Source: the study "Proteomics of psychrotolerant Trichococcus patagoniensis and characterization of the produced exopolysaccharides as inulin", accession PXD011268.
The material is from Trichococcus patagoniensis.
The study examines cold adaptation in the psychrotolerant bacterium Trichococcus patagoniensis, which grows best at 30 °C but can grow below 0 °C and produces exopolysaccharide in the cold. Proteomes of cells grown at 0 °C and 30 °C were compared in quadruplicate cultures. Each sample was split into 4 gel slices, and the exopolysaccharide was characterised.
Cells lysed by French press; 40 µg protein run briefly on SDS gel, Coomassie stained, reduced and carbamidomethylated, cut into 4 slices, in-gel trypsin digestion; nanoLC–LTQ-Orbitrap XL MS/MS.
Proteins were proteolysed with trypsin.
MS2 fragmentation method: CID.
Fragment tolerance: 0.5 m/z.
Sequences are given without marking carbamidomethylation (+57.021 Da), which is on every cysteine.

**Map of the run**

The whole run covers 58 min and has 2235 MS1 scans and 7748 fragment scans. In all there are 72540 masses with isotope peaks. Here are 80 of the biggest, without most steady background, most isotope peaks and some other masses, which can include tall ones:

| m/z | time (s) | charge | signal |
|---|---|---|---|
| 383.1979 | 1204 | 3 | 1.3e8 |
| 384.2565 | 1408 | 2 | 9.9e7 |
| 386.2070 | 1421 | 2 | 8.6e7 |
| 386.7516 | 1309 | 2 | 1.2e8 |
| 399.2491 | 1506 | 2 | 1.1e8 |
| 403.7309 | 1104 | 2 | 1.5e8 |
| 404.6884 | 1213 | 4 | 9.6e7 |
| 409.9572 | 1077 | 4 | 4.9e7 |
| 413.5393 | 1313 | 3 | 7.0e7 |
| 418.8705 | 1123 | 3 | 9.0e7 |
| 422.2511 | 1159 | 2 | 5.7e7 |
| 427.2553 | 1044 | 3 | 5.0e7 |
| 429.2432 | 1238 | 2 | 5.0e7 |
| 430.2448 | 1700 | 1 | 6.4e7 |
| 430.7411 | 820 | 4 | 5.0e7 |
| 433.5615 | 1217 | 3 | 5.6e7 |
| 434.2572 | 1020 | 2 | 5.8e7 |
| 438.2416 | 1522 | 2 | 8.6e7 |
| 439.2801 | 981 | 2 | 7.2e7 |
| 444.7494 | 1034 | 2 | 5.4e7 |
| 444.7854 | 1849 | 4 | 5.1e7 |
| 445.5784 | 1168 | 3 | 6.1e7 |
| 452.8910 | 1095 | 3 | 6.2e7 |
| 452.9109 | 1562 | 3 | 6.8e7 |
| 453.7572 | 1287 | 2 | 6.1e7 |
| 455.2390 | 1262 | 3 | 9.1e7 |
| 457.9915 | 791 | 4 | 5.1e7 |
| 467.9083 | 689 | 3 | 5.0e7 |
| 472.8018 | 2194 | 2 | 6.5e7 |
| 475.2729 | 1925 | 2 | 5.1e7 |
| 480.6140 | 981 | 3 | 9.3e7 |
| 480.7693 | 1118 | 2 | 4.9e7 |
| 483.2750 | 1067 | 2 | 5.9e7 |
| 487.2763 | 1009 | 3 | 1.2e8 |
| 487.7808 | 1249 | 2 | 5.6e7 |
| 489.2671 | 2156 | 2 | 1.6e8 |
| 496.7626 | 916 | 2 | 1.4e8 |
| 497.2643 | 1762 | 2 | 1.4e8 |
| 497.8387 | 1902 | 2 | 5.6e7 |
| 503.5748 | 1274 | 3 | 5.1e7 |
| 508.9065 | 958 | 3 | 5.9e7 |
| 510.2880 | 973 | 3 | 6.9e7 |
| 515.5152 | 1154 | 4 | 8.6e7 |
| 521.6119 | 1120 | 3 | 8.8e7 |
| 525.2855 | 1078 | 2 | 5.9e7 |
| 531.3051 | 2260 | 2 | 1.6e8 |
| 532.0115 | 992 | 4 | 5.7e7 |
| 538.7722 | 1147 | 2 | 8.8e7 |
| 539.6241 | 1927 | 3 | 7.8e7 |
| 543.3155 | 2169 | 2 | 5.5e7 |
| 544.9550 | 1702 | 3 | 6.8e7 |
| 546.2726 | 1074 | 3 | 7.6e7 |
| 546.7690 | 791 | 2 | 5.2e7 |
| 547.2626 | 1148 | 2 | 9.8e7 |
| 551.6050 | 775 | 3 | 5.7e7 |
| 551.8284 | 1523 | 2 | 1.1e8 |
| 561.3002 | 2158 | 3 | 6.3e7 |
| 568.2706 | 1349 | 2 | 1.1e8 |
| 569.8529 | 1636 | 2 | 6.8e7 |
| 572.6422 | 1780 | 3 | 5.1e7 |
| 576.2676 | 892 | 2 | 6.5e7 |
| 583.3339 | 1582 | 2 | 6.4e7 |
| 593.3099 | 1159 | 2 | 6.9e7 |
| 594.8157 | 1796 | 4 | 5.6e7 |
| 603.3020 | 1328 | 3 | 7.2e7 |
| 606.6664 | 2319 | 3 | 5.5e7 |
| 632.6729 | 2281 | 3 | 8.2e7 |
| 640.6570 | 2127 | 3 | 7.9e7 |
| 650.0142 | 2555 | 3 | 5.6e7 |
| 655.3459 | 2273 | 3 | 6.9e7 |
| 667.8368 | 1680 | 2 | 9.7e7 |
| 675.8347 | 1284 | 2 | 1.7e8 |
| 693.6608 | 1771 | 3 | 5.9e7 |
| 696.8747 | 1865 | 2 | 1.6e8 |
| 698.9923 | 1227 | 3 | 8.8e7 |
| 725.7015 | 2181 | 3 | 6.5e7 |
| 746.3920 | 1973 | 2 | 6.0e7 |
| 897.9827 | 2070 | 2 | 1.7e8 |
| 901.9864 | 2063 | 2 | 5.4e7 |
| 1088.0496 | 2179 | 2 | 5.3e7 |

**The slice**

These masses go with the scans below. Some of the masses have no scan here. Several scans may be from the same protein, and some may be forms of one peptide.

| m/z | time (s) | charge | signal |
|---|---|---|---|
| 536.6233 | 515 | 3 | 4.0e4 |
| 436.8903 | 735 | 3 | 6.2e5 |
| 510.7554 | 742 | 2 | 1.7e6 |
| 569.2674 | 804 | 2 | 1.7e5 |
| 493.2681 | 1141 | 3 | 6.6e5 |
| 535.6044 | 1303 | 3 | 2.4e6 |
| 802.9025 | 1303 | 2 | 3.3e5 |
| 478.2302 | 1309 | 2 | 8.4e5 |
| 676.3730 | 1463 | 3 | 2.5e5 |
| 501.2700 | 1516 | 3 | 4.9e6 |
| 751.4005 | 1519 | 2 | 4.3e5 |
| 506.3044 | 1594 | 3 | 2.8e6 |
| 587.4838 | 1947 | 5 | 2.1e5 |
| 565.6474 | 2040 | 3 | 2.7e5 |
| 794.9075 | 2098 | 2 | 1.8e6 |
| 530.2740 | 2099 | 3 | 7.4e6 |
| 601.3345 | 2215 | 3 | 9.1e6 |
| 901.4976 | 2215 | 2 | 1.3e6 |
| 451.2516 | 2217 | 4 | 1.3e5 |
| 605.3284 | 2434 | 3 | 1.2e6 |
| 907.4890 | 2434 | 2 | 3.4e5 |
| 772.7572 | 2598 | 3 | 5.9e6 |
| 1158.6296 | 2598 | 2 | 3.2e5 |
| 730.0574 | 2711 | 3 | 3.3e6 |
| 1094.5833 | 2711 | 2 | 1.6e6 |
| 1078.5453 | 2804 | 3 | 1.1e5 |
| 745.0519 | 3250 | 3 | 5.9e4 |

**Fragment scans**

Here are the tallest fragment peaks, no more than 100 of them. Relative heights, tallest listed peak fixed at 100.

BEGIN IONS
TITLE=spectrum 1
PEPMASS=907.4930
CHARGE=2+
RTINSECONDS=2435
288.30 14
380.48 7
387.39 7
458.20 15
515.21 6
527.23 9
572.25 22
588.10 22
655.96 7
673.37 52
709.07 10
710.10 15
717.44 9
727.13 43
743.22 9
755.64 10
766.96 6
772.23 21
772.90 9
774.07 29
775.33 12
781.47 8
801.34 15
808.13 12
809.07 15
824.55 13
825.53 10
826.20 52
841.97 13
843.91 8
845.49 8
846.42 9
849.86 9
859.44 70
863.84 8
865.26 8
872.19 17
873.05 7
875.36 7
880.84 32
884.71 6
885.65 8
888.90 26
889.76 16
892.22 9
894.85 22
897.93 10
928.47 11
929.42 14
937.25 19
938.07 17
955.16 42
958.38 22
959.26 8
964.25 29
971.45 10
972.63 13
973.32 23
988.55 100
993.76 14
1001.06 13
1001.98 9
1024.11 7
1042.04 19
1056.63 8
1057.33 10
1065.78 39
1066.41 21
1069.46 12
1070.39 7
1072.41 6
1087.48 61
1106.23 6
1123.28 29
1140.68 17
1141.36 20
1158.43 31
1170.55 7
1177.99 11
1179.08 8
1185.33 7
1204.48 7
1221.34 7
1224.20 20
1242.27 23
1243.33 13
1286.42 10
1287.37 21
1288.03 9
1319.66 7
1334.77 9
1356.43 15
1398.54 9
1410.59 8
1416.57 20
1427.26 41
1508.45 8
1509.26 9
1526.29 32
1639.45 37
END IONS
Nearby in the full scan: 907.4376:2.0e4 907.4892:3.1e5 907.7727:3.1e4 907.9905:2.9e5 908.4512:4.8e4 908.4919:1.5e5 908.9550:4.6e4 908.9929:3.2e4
Top candidate: VIGQEEAVESVTNAVLR, probability 0.99
Protein: Chaperone protein ClpB (clpB, A0A2T5IAE4)
Peak identities: {"y4+": 458.20, "y5+": 572.25, "y6+": 673.37, "y7+": 772.23, "y8+": 859.44, "y9+": 988.55, "y10+": 1087.48, "y11+": 1158.43, "y12+": 1287.37, "y13+": 1416.57, "y14++": 772.90, "y15++": 801.34, "b5+": 527.23, "b6+": 655.96, "b7+": 727.13, "b8+": 826.20, "b9+": 955.16, "b11+": 1141.36, "b12+": 1242.27, "b13+": 1356.43, "b14+": 1427.26, "b16+": 1639.45, "y10-H2O+": 1069.46, "y13-H2O+": 1398.54, "b7-H2O+": 709.07, "b7-NH3+": 710.10, "b8-H2O+": 808.13, "b9-H2O+": 937.25, "b10-H2O+": 1024.11, "b11-H2O+": 1123.28, "b15-H2O+": 1508.45, "b12+ isotope": 1243.33, "b15-H2O+ isotope": 1509.26}

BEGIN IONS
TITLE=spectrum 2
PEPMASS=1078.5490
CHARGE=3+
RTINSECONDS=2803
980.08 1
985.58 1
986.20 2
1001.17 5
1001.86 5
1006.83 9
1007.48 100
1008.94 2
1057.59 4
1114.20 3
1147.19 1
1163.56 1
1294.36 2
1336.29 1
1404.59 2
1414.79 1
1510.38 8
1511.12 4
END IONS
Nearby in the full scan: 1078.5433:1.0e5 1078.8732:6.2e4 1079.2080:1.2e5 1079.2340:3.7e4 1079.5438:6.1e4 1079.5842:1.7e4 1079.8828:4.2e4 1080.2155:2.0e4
Top candidate: TLPDGYNM[Oxidation]VLNEEANNVSQGEKQLLTIAR, probability 0.60
Protein: ATP-binding cassette subfamily B protein (C8U37_103171, A0A2T5IPM7), if the peptide is right
Peak identities: {"y19++": 1057.59, "y20++": 1114.20, "y23++": 1294.36, "y25++": 1404.59, "y27++": 1510.38, "b9+": 1007.48}

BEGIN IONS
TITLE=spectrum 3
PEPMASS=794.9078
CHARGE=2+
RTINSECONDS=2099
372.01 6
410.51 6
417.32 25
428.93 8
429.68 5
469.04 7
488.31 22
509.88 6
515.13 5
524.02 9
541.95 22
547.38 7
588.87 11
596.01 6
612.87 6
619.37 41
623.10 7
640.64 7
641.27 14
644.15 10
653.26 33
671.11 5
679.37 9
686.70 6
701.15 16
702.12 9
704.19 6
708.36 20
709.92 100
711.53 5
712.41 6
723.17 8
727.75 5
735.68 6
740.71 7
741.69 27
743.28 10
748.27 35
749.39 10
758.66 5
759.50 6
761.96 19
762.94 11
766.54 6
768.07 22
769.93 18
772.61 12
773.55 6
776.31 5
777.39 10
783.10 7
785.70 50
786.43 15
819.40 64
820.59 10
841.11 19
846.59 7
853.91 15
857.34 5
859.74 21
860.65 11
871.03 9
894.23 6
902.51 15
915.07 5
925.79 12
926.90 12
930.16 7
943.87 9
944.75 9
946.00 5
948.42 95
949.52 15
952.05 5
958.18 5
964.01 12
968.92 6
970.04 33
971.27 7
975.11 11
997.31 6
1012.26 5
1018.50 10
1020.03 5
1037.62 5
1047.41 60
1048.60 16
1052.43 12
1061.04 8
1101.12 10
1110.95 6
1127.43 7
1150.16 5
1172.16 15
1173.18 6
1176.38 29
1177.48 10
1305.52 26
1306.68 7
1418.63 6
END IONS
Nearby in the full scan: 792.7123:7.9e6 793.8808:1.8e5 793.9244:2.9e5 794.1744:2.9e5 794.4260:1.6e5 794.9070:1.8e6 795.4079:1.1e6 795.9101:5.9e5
Top candidate: AVIEEVEAEMAGKGR, probability 0.99
Protein: Phosphoglucosamine mutase (glmM, A0A2T5INY0)
Peak identities: {"y4+": 417.32, "y5+": 488.31, "y6+": 619.37, "y7+": 748.27, "y8+": 819.40, "y9+": 948.42, "y10+": 1047.41, "y11+": 1176.38, "y11++": 588.87, "y12+": 1305.52, "y12++": 653.26, "y13+": 1418.63, "y13++": 709.92, "b5+": 541.95, "b6+": 641.27, "b13++": 679.37, "b6-H2O+": 623.10, "b5-H2O+ or y10++": 524.02, "precursor-H2O++": 785.70, "y7+ isotope": 749.39, "y8+ isotope": 820.59, "y9+ isotope": 949.52, "y10+ isotope": 1048.60, "y11+ isotope": 1177.48, "y12+ isotope": 1306.68}

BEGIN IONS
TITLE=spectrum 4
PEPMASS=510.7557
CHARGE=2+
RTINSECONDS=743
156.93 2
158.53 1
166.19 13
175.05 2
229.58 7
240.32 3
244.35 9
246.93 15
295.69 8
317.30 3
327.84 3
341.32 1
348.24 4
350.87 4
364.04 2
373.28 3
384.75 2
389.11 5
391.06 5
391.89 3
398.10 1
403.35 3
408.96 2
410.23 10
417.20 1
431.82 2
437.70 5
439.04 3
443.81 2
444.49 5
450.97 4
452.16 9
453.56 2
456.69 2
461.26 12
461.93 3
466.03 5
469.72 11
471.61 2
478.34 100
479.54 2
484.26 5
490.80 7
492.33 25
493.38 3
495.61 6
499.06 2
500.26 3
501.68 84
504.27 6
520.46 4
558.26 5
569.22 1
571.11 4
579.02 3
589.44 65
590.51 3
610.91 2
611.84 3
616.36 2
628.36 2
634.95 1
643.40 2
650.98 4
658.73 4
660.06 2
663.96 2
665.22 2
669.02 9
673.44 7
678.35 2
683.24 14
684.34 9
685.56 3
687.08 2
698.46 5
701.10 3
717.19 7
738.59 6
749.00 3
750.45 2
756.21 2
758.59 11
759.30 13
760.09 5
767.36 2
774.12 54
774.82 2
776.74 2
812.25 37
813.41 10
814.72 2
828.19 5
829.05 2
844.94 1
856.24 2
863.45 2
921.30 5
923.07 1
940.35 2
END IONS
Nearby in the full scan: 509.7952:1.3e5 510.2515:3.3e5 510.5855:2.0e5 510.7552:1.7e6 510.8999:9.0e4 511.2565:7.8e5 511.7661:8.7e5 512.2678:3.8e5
Top candidate: VM[Oxidation]TDNSLPK, probability 0.75
Protein: Chromosomal replication initiator protein DnaA (dnaA, A0A2T5IIL0), if the peptide is right
Peak identities: {"y2+": 244.35, "y5+": 558.26, "y6+": 673.44, "y7+": 774.12, "y8+": 921.30, "y8++": 461.26, "b2+": 246.93, "b3+": 348.24, "y8-H2O++": 452.16, "b7-H2O+": 759.30, "precursor-H2O++": 501.68}

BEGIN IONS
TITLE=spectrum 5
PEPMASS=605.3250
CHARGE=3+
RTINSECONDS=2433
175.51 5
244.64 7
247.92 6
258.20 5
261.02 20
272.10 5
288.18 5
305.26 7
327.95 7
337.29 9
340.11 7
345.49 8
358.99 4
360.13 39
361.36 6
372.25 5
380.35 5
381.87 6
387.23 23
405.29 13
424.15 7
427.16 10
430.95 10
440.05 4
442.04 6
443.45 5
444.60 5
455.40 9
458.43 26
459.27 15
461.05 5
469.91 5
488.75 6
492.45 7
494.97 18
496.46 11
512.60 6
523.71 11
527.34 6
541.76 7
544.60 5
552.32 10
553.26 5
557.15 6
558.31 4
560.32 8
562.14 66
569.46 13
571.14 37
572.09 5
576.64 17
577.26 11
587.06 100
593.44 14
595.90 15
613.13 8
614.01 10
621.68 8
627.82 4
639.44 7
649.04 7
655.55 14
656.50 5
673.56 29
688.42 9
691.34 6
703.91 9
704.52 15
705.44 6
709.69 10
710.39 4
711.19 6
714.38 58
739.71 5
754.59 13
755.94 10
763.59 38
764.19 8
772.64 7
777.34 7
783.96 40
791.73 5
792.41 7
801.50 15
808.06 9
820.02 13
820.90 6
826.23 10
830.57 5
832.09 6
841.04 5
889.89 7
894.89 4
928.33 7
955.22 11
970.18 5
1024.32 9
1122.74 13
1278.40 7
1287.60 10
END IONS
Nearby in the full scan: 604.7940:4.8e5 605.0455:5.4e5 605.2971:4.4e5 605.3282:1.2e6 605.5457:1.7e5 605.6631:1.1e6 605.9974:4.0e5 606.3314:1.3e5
The same neutral mass as scan 1, in a different charge state and at about the same time. The peaks in common include scan 1's b5+, y4+, y6+, y7+, y12+ and y15++.
Top candidate: VIGQEEAVESVTNAVLR, probability 0.90
Protein: Chaperone protein ClpB (clpB, A0A2T5IAE4)
Peak identities: {"y2+": 288.18, "y3+": 387.23, "y4+": 458.43, "y6+": 673.56, "y6++": 337.29, "y7+": 772.64, "y9++": 494.97, "y12+": 1287.60, "y15++": 801.50, "b5+": 527.34, "b14++": 714.38, "b15++": 763.59, "y7-H2O+": 754.59, "b4-H2O+": 380.35, "b7-NH3+": 710.39, "b11-H2O++": 562.14, "b11++ or y11-H2O++": 571.14}

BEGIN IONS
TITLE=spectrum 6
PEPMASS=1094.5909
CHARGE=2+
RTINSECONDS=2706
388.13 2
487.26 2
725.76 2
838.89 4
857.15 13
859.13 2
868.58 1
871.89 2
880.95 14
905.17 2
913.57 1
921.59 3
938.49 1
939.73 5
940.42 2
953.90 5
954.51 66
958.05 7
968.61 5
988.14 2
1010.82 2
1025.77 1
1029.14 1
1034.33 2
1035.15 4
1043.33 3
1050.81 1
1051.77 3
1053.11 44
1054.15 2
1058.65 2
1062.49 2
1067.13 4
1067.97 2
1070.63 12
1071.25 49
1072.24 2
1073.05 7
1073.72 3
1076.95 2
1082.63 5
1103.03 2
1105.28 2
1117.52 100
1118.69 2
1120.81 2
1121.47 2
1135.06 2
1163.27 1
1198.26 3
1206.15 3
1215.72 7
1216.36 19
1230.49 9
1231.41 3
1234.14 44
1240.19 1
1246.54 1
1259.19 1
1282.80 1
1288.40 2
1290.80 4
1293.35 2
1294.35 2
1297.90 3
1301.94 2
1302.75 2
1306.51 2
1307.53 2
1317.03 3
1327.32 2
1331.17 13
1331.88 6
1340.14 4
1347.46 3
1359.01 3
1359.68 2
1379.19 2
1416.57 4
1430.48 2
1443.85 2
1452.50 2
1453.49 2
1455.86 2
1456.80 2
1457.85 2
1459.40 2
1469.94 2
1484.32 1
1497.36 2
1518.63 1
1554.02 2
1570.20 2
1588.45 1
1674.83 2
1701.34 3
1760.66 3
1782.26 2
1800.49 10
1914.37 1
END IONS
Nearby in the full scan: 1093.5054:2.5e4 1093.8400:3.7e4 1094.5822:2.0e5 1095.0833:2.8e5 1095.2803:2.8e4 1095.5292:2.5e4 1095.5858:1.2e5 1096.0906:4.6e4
Top candidate: LSELADEVTLYPQELVNVR, probability 0.99
Protein: Phosphoglucosamine mutase (glmM, A0A2T5INY0)
Peak identities: {"y3+": 388.13, "y4+": 487.26, "y8+": 954.51, "y9+": 1117.52, "y10+": 1230.49, "b9+": 958.05, "b10+": 1071.25, "b11+": 1234.14, "b13+": 1459.40, "b16+": 1800.49, "b10-H2O+": 1053.11, "b11-H2O+": 1216.36, "a10+": 1043.33, "b8+ or y7+": 857.15, "b10-H2O+ isotope": 1054.15, "b10+ isotope": 1072.24, "y9+ isotope": 1118.69, "y10+ isotope": 1231.41}

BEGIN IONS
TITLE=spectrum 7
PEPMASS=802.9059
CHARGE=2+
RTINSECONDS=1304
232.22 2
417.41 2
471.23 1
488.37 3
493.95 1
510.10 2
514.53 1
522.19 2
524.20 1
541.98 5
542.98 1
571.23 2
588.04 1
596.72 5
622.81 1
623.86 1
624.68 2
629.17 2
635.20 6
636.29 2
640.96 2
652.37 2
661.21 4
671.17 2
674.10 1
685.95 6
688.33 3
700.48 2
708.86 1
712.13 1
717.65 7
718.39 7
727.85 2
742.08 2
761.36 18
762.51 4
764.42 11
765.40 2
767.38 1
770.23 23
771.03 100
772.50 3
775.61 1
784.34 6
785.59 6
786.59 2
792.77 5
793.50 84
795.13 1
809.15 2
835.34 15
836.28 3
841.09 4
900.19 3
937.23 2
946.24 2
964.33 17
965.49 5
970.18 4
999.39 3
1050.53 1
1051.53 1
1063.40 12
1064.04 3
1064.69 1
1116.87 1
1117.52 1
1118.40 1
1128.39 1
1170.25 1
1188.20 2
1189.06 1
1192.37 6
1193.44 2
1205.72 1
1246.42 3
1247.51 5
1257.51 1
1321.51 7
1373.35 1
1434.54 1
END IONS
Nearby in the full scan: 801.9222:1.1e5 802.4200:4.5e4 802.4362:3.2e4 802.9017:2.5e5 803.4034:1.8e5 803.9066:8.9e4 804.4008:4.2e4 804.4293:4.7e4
Compared with scan 3, this peptide measures about 16.00 Da heavier. Shared peaks include scan 3's y5+. Shifted by that mass: that scan's y6+ to 635.20, y7+ to 764.42, y8+ to 835.34, y9+ to 964.33, y10+ to 1063.40.
Top candidate: AVIEEVEAEM[Oxidation]AGKGR, probability 0.99
Protein: Phosphoglucosamine mutase (glmM, A0A2T5INY0)
Peak identities: {"y2+": 232.22, "y5+": 488.37, "y6+": 635.20, "y7+": 764.42, "y8+": 835.34, "y9+": 964.33, "y10+": 1063.40, "y11+": 1192.37, "y11++": 596.72, "y12+": 1321.51, "y12++": 661.21, "y13++": 717.65, "b7+": 770.23, "y9-H2O+": 946.24, "precursor-H2O++": 793.50, "y6+ isotope": 636.29, "y7+ isotope": 765.40, "y8+ isotope": 836.28, "y9+ isotope": 965.49, "y11+ isotope": 1193.44}

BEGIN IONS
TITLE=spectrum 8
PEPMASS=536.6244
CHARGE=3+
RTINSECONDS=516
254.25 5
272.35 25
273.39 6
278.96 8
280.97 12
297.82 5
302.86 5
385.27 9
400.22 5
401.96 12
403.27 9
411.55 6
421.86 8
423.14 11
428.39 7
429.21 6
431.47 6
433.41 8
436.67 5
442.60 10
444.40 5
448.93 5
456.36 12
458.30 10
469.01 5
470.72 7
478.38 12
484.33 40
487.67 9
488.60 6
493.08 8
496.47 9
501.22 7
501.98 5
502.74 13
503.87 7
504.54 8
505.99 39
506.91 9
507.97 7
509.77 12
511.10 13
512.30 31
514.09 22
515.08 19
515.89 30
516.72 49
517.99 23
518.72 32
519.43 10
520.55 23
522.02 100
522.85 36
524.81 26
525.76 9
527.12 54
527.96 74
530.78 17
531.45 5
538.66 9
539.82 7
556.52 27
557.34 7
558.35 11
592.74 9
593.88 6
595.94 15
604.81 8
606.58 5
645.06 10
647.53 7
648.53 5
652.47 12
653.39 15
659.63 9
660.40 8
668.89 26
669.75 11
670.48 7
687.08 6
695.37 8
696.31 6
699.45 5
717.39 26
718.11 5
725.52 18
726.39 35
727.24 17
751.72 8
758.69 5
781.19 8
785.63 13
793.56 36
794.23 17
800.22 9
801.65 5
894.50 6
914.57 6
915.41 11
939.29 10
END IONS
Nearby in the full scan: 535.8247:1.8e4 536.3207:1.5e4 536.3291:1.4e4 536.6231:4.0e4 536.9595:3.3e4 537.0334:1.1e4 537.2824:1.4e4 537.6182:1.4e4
Top candidate: DTAGNLPLRPEATPR, probability 0.95
Protein: beta-N-acetylhexosaminidase (C8U37_11534, A0A2T5IGJ9)
Peak identities: {"y2+": 272.35, "y4+": 444.40, "y6+": 670.48, "b13++": 668.89, "b14++": 717.39, "y9++ or b10++": 518.72, "precursor-H2O+++": 530.78}

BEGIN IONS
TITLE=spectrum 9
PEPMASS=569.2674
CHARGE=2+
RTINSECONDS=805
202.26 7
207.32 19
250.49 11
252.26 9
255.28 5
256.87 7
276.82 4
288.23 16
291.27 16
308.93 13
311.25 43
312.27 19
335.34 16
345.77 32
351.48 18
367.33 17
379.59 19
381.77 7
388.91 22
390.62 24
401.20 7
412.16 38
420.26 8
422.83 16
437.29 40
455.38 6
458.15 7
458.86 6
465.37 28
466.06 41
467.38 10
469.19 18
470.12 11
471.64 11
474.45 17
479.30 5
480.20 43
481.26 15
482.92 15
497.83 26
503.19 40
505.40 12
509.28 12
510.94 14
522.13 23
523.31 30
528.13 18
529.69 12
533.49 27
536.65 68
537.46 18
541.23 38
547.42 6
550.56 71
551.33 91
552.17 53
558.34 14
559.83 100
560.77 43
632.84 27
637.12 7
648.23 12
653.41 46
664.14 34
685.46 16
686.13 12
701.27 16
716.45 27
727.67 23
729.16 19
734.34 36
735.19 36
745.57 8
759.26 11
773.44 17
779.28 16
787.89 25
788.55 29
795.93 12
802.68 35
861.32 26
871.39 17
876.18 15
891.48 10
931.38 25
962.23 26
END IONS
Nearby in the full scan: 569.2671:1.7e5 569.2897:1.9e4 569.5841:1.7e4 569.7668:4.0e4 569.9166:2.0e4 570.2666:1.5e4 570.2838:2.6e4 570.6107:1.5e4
Top candidate: unknown

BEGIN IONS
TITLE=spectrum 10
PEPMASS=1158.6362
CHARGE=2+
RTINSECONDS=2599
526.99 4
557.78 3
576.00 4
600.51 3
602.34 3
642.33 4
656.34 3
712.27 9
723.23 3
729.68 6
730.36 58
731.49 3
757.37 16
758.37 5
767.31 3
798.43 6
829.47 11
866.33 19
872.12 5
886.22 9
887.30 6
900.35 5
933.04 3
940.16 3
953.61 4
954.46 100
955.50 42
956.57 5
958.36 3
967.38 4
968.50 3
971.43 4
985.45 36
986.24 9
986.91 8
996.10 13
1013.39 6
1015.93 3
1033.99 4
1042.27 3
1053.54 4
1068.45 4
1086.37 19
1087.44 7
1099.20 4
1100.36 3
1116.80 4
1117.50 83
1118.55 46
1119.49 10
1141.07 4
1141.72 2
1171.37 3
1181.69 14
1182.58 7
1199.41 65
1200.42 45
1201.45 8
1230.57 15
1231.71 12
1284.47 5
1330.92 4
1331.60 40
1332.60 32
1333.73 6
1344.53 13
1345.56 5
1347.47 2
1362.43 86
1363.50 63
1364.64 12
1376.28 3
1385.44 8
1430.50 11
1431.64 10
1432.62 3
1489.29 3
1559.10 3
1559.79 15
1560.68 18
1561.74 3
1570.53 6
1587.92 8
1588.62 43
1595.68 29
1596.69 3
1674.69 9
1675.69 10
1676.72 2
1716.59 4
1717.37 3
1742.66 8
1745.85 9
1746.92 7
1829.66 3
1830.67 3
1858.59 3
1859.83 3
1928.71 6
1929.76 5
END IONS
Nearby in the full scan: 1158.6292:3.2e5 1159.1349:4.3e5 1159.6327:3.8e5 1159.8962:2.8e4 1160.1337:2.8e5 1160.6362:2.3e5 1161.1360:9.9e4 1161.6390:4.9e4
Compared with scan 6, the neutral mass is about 128.09 Da heavier. The peaks in common include scan 6's y8+, y9+ and y10+. Shifted by that mass: that scan's b9+ to 1086.37 (b10+ here), b10+ to 1199.41 (b11+ here).
Top candidate: KLSELADEVTLYPQELVNVR, probability 0.99
Protein: Phosphoglucosamine mutase (glmM, A0A2T5INY0)
Peak identities: {"y8+": 954.46, "y9+": 1117.50, "y10+": 1230.57, "y11+": 1331.60, "y13+": 1559.79, "y14+": 1674.69, "y15+": 1745.85, "b6+": 642.33, "b7+": 757.37, "b8+": 886.22, "b9+": 985.45, "b10+": 1086.37, "b11+": 1199.41, "b13++": 730.36, "y6-NH3+": 712.27, "b9-H2O+": 967.38, "b10-H2O+": 1068.45, "b11-H2O+": 1181.69, "b12-H2O+": 1344.53, "b7+ isotope": 758.37, "b8+ isotope": 887.30, "y8+ isotope": 955.50, "b10+ isotope": 1087.44, "y9+ isotope": 1118.55, "b11+ isotope": 1200.42, "y10+ isotope": 1231.71, "y11+ isotope": 1332.60, "y14+ isotope": 1675.69, "y15+ isotope": 1746.92}

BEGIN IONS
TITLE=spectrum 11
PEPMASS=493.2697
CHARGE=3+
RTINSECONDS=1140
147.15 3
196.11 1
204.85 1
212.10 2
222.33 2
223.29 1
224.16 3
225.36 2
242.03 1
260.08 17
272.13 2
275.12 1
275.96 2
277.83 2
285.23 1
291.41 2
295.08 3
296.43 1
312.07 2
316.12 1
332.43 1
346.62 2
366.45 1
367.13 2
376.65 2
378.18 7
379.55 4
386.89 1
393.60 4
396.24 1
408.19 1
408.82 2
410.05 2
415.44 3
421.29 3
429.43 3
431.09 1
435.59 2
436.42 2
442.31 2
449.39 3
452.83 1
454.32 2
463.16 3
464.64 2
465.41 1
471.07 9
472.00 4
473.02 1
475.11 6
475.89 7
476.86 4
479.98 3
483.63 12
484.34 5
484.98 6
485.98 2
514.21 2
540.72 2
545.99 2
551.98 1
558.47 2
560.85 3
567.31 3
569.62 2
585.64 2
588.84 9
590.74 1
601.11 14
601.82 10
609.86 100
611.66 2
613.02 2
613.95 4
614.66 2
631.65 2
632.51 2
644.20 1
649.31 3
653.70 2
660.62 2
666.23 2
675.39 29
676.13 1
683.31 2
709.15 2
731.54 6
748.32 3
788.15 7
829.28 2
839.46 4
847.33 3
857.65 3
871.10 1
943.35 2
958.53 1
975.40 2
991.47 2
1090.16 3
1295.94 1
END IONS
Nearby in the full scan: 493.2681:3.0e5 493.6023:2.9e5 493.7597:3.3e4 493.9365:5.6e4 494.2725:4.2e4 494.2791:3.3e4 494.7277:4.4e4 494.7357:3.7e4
Top candidate: MQM[Oxidation]QQKVIAEKK, probability 0.65
Protein: Putative MFS family arabinose efflux permease (C8U37_12811, A0A2T5I9H8), if the peptide is right
Peak identities: {"y1+": 147.15, "y10++": 609.86, "b2+": 260.08, "y10-H2O++": 601.11, "y10-NH3++ or b10++": 601.82}

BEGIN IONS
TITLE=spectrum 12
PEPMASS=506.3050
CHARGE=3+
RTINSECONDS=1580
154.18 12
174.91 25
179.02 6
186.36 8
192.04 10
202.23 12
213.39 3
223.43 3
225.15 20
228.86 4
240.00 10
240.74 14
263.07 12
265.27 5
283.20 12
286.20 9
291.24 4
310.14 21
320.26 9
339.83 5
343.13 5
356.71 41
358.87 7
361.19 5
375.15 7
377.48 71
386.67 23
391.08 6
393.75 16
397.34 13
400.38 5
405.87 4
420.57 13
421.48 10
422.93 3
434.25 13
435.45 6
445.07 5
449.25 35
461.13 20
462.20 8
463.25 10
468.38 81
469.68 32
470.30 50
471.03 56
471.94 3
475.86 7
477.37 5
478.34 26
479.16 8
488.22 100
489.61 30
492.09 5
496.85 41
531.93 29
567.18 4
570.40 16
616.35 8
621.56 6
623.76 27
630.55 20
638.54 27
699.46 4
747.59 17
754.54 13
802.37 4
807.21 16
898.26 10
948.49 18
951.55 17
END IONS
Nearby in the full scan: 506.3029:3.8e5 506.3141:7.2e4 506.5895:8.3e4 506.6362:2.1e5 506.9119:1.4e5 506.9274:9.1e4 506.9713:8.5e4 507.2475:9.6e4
Top candidate: no confident match

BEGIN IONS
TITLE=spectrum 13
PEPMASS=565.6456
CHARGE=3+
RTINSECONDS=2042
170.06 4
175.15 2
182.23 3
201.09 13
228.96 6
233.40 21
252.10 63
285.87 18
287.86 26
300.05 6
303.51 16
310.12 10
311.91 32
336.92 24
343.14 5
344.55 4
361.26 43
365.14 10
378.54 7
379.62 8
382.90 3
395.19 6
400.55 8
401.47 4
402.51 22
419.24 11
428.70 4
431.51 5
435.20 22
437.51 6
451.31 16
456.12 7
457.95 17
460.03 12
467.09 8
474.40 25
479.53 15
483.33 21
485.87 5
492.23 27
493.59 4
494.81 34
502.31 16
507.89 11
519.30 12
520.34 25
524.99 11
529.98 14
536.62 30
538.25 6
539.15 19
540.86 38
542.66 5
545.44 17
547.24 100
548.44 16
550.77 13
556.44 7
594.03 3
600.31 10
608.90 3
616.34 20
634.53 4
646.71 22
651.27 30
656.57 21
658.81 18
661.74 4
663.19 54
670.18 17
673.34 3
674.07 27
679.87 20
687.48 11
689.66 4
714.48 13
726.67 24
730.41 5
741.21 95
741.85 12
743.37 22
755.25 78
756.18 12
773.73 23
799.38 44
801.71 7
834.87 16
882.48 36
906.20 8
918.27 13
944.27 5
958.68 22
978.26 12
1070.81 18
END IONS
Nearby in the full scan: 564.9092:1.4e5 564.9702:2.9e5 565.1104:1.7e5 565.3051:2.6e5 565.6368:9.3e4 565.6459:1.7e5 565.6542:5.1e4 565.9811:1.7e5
Top candidate: none found

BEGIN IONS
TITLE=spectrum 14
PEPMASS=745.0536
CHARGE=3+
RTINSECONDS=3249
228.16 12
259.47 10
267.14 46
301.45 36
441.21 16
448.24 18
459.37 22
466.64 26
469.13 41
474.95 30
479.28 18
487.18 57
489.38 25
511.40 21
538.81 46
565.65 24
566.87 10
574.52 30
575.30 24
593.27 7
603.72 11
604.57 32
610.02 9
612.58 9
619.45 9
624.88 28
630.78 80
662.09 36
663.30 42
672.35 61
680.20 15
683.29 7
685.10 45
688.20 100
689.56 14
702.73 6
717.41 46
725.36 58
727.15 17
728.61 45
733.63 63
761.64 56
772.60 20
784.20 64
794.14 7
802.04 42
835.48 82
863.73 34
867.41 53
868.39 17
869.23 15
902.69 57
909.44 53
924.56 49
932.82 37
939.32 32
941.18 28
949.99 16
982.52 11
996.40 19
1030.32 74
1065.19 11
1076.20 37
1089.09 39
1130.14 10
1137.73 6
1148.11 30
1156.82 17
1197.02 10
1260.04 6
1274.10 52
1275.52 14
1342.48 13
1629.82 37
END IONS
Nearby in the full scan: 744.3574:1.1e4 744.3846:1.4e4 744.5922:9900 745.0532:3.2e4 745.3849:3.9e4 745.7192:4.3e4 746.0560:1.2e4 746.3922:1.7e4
Top candidate: LEIPDDTLSYIAGQIDSNIR, probability 0.99
Protein: Chromosomal replication initiator protein DnaA (dnaA, A0A2T5IIL0)
Peak identities: {"y4+": 489.38, "y5+": 604.57, "y6+": 717.41, "y8+": 902.69, "y13++": 725.36, "y17++": 939.32, "y18++": 996.40, "b6+": 683.29, "b7+": 784.20, "b10++": 574.52, "b11++": 630.78, "b15+": 1629.82, "b19++": 1030.32}

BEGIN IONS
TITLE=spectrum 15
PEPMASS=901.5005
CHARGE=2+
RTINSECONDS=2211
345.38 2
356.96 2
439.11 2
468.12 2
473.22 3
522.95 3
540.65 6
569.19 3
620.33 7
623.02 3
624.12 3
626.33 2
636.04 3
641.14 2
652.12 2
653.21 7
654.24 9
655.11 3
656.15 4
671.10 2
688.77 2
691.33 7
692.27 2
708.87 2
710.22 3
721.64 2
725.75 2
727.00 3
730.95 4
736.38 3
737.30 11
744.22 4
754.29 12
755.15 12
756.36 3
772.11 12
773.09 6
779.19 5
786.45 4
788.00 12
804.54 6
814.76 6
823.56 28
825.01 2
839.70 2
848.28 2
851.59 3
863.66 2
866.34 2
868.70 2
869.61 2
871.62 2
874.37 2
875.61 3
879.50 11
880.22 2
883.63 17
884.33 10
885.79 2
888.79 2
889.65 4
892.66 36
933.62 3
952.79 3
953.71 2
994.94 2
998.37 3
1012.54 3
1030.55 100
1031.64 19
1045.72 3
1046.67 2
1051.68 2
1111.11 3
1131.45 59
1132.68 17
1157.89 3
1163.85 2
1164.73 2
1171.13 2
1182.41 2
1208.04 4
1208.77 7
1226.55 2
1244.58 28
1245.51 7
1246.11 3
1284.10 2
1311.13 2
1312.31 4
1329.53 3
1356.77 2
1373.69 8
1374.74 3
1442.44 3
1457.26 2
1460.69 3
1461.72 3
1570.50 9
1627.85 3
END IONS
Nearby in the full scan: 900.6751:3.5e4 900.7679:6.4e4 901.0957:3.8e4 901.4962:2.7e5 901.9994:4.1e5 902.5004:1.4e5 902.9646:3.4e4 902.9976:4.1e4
Top candidate: GVANSELTPELAFKLGR, probability 0.99
Protein: Phosphoglucosamine mutase (glmM, A0A2T5INY0)
Peak identities: {"y4+": 473.22, "y5+": 620.33, "y6+": 691.33, "y7+": 804.54, "y9+": 1030.55, "y10+": 1131.45, "y11+": 1244.58, "y12+": 1373.69, "y13+": 1460.69, "y14++": 788.00, "y15++": 823.56, "b8+": 772.11, "b10+": 998.37, "b12+": 1182.41, "b13+": 1329.53, "b15+": 1570.50, "y9-H2O+": 1012.54, "y11-H2O+": 1226.55, "b7-H2O+": 653.21, "b7-NH3+": 654.24, "b8-H2O+": 754.29, "b8-NH3+": 755.15, "precursor-H2O++": 892.66, "b7-NH3+ isotope": 655.11, "y6+ isotope": 692.27, "b8+ isotope": 773.09, "y9+ isotope": 1031.64, "y11+ isotope": 1245.51, "y12+ isotope": 1374.74, "y13+ isotope": 1461.72}

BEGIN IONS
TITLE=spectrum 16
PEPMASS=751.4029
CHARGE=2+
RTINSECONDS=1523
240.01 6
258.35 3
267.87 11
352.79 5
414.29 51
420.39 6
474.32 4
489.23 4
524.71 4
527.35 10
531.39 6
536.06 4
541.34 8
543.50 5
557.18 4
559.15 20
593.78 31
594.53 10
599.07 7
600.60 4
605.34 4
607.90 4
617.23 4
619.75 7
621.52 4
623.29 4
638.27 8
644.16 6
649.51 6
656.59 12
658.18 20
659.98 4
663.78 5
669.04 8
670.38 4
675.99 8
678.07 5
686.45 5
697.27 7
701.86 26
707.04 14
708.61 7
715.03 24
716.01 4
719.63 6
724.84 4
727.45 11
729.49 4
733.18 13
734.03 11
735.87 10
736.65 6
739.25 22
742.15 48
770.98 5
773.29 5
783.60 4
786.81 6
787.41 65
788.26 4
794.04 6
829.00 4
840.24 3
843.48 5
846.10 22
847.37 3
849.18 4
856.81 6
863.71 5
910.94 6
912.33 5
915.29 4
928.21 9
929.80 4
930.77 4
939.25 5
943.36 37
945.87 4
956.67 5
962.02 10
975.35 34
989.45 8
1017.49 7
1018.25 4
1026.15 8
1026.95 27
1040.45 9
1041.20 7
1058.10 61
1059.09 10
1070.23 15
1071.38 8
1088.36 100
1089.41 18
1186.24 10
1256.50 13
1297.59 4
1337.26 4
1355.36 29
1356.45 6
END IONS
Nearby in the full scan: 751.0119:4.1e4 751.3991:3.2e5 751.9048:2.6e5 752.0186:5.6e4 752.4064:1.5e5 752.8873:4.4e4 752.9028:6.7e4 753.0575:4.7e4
Top candidate: VSEKDGVMEIPAVK, probability 0.99
Protein: Phosphoglucosamine mutase (glmM, A0A2T5INY0)
Peak identities: {"y4+": 414.29, "y5+": 527.35, "y7+": 787.41, "y9+": 943.36, "y10+": 1058.10, "y11++": 593.78, "y12++": 658.18, "y13++": 701.86, "b5+": 559.15, "b7+": 715.03, "b8+": 846.10, "b9+": 975.35, "b10+": 1088.36, "b12+": 1256.50, "b13+": 1355.36, "y6-H2O+": 638.27, "y10-H2O+": 1040.45, "y12-H2O+": 1297.59, "b6-NH3+": 599.07, "b7-H2O+": 697.27, "precursor-H2O++": 742.15, "b7+ isotope": 716.01, "y7+ isotope": 788.26, "y10+ isotope": 1059.09, "b10+ isotope": 1089.41, "b13+ isotope": 1356.45}

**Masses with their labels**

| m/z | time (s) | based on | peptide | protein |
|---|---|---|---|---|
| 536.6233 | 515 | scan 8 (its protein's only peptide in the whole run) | DTAGNLPLRPEATPR | beta-N-acetylhexosaminidase (A0A2T5IGJ9) (rests on one peptide) |
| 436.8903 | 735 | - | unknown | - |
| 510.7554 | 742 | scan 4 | VM[Oxidation]TDNSLPK (uncertain) | dnaA, if the peptide is right |
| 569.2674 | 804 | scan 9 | unknown | - |
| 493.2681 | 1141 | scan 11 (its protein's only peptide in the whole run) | MQM[Oxidation]QQKVIAEKK (uncertain) | Putative MFS family arabinose efflux permease (A0A2T5I9H8), if the peptide is right (rests on one peptide) |
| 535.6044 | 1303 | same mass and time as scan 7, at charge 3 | AVIEEVEAEM[Oxidation]AGKGR | glmM |
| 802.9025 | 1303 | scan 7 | AVIEEVEAEM[Oxidation]AGKGR | glmM |
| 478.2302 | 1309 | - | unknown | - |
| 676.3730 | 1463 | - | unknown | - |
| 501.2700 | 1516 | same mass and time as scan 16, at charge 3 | VSEKDGVMEIPAVK | glmM |
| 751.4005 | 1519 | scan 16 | VSEKDGVMEIPAVK | glmM |
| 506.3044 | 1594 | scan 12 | unknown | - |
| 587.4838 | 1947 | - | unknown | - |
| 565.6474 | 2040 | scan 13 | unknown | - |
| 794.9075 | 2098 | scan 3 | AVIEEVEAEMAGKGR | glmM |
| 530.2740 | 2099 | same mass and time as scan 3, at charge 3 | AVIEEVEAEMAGKGR | glmM |
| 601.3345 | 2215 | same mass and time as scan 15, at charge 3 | GVANSELTPELAFKLGR | glmM |
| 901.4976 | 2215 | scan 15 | GVANSELTPELAFKLGR | glmM |
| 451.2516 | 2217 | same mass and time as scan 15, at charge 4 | GVANSELTPELAFKLGR | glmM |
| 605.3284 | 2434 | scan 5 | VIGQEEAVESVTNAVLR | clpB |
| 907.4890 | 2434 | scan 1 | VIGQEEAVESVTNAVLR | clpB |
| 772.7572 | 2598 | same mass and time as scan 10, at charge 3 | KLSELADEVTLYPQELVNVR | glmM |
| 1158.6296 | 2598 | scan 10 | KLSELADEVTLYPQELVNVR | glmM |
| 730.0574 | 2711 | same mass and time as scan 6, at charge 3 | LSELADEVTLYPQELVNVR | glmM |
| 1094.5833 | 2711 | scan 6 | LSELADEVTLYPQELVNVR | glmM |
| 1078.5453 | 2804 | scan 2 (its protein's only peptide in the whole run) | TLPDGYNM[Oxidation]VLNEEANNVSQGEKQLLTIAR (uncertain) | ATP-binding cassette subfamily B protein (A0A2T5IPM7), if the peptide is right (rests on one peptide) |
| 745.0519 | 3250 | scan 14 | LEIPDDTLSYIAGQIDSNIR | dnaA |

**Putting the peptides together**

- Scans 3, 6, 7, 10, 15 and 16: 5 peptides of Phosphoglucosamine mutase (glmM, A0A2T5INY0). These scans cover residues 12-28 and 361-409 of its 450 residues.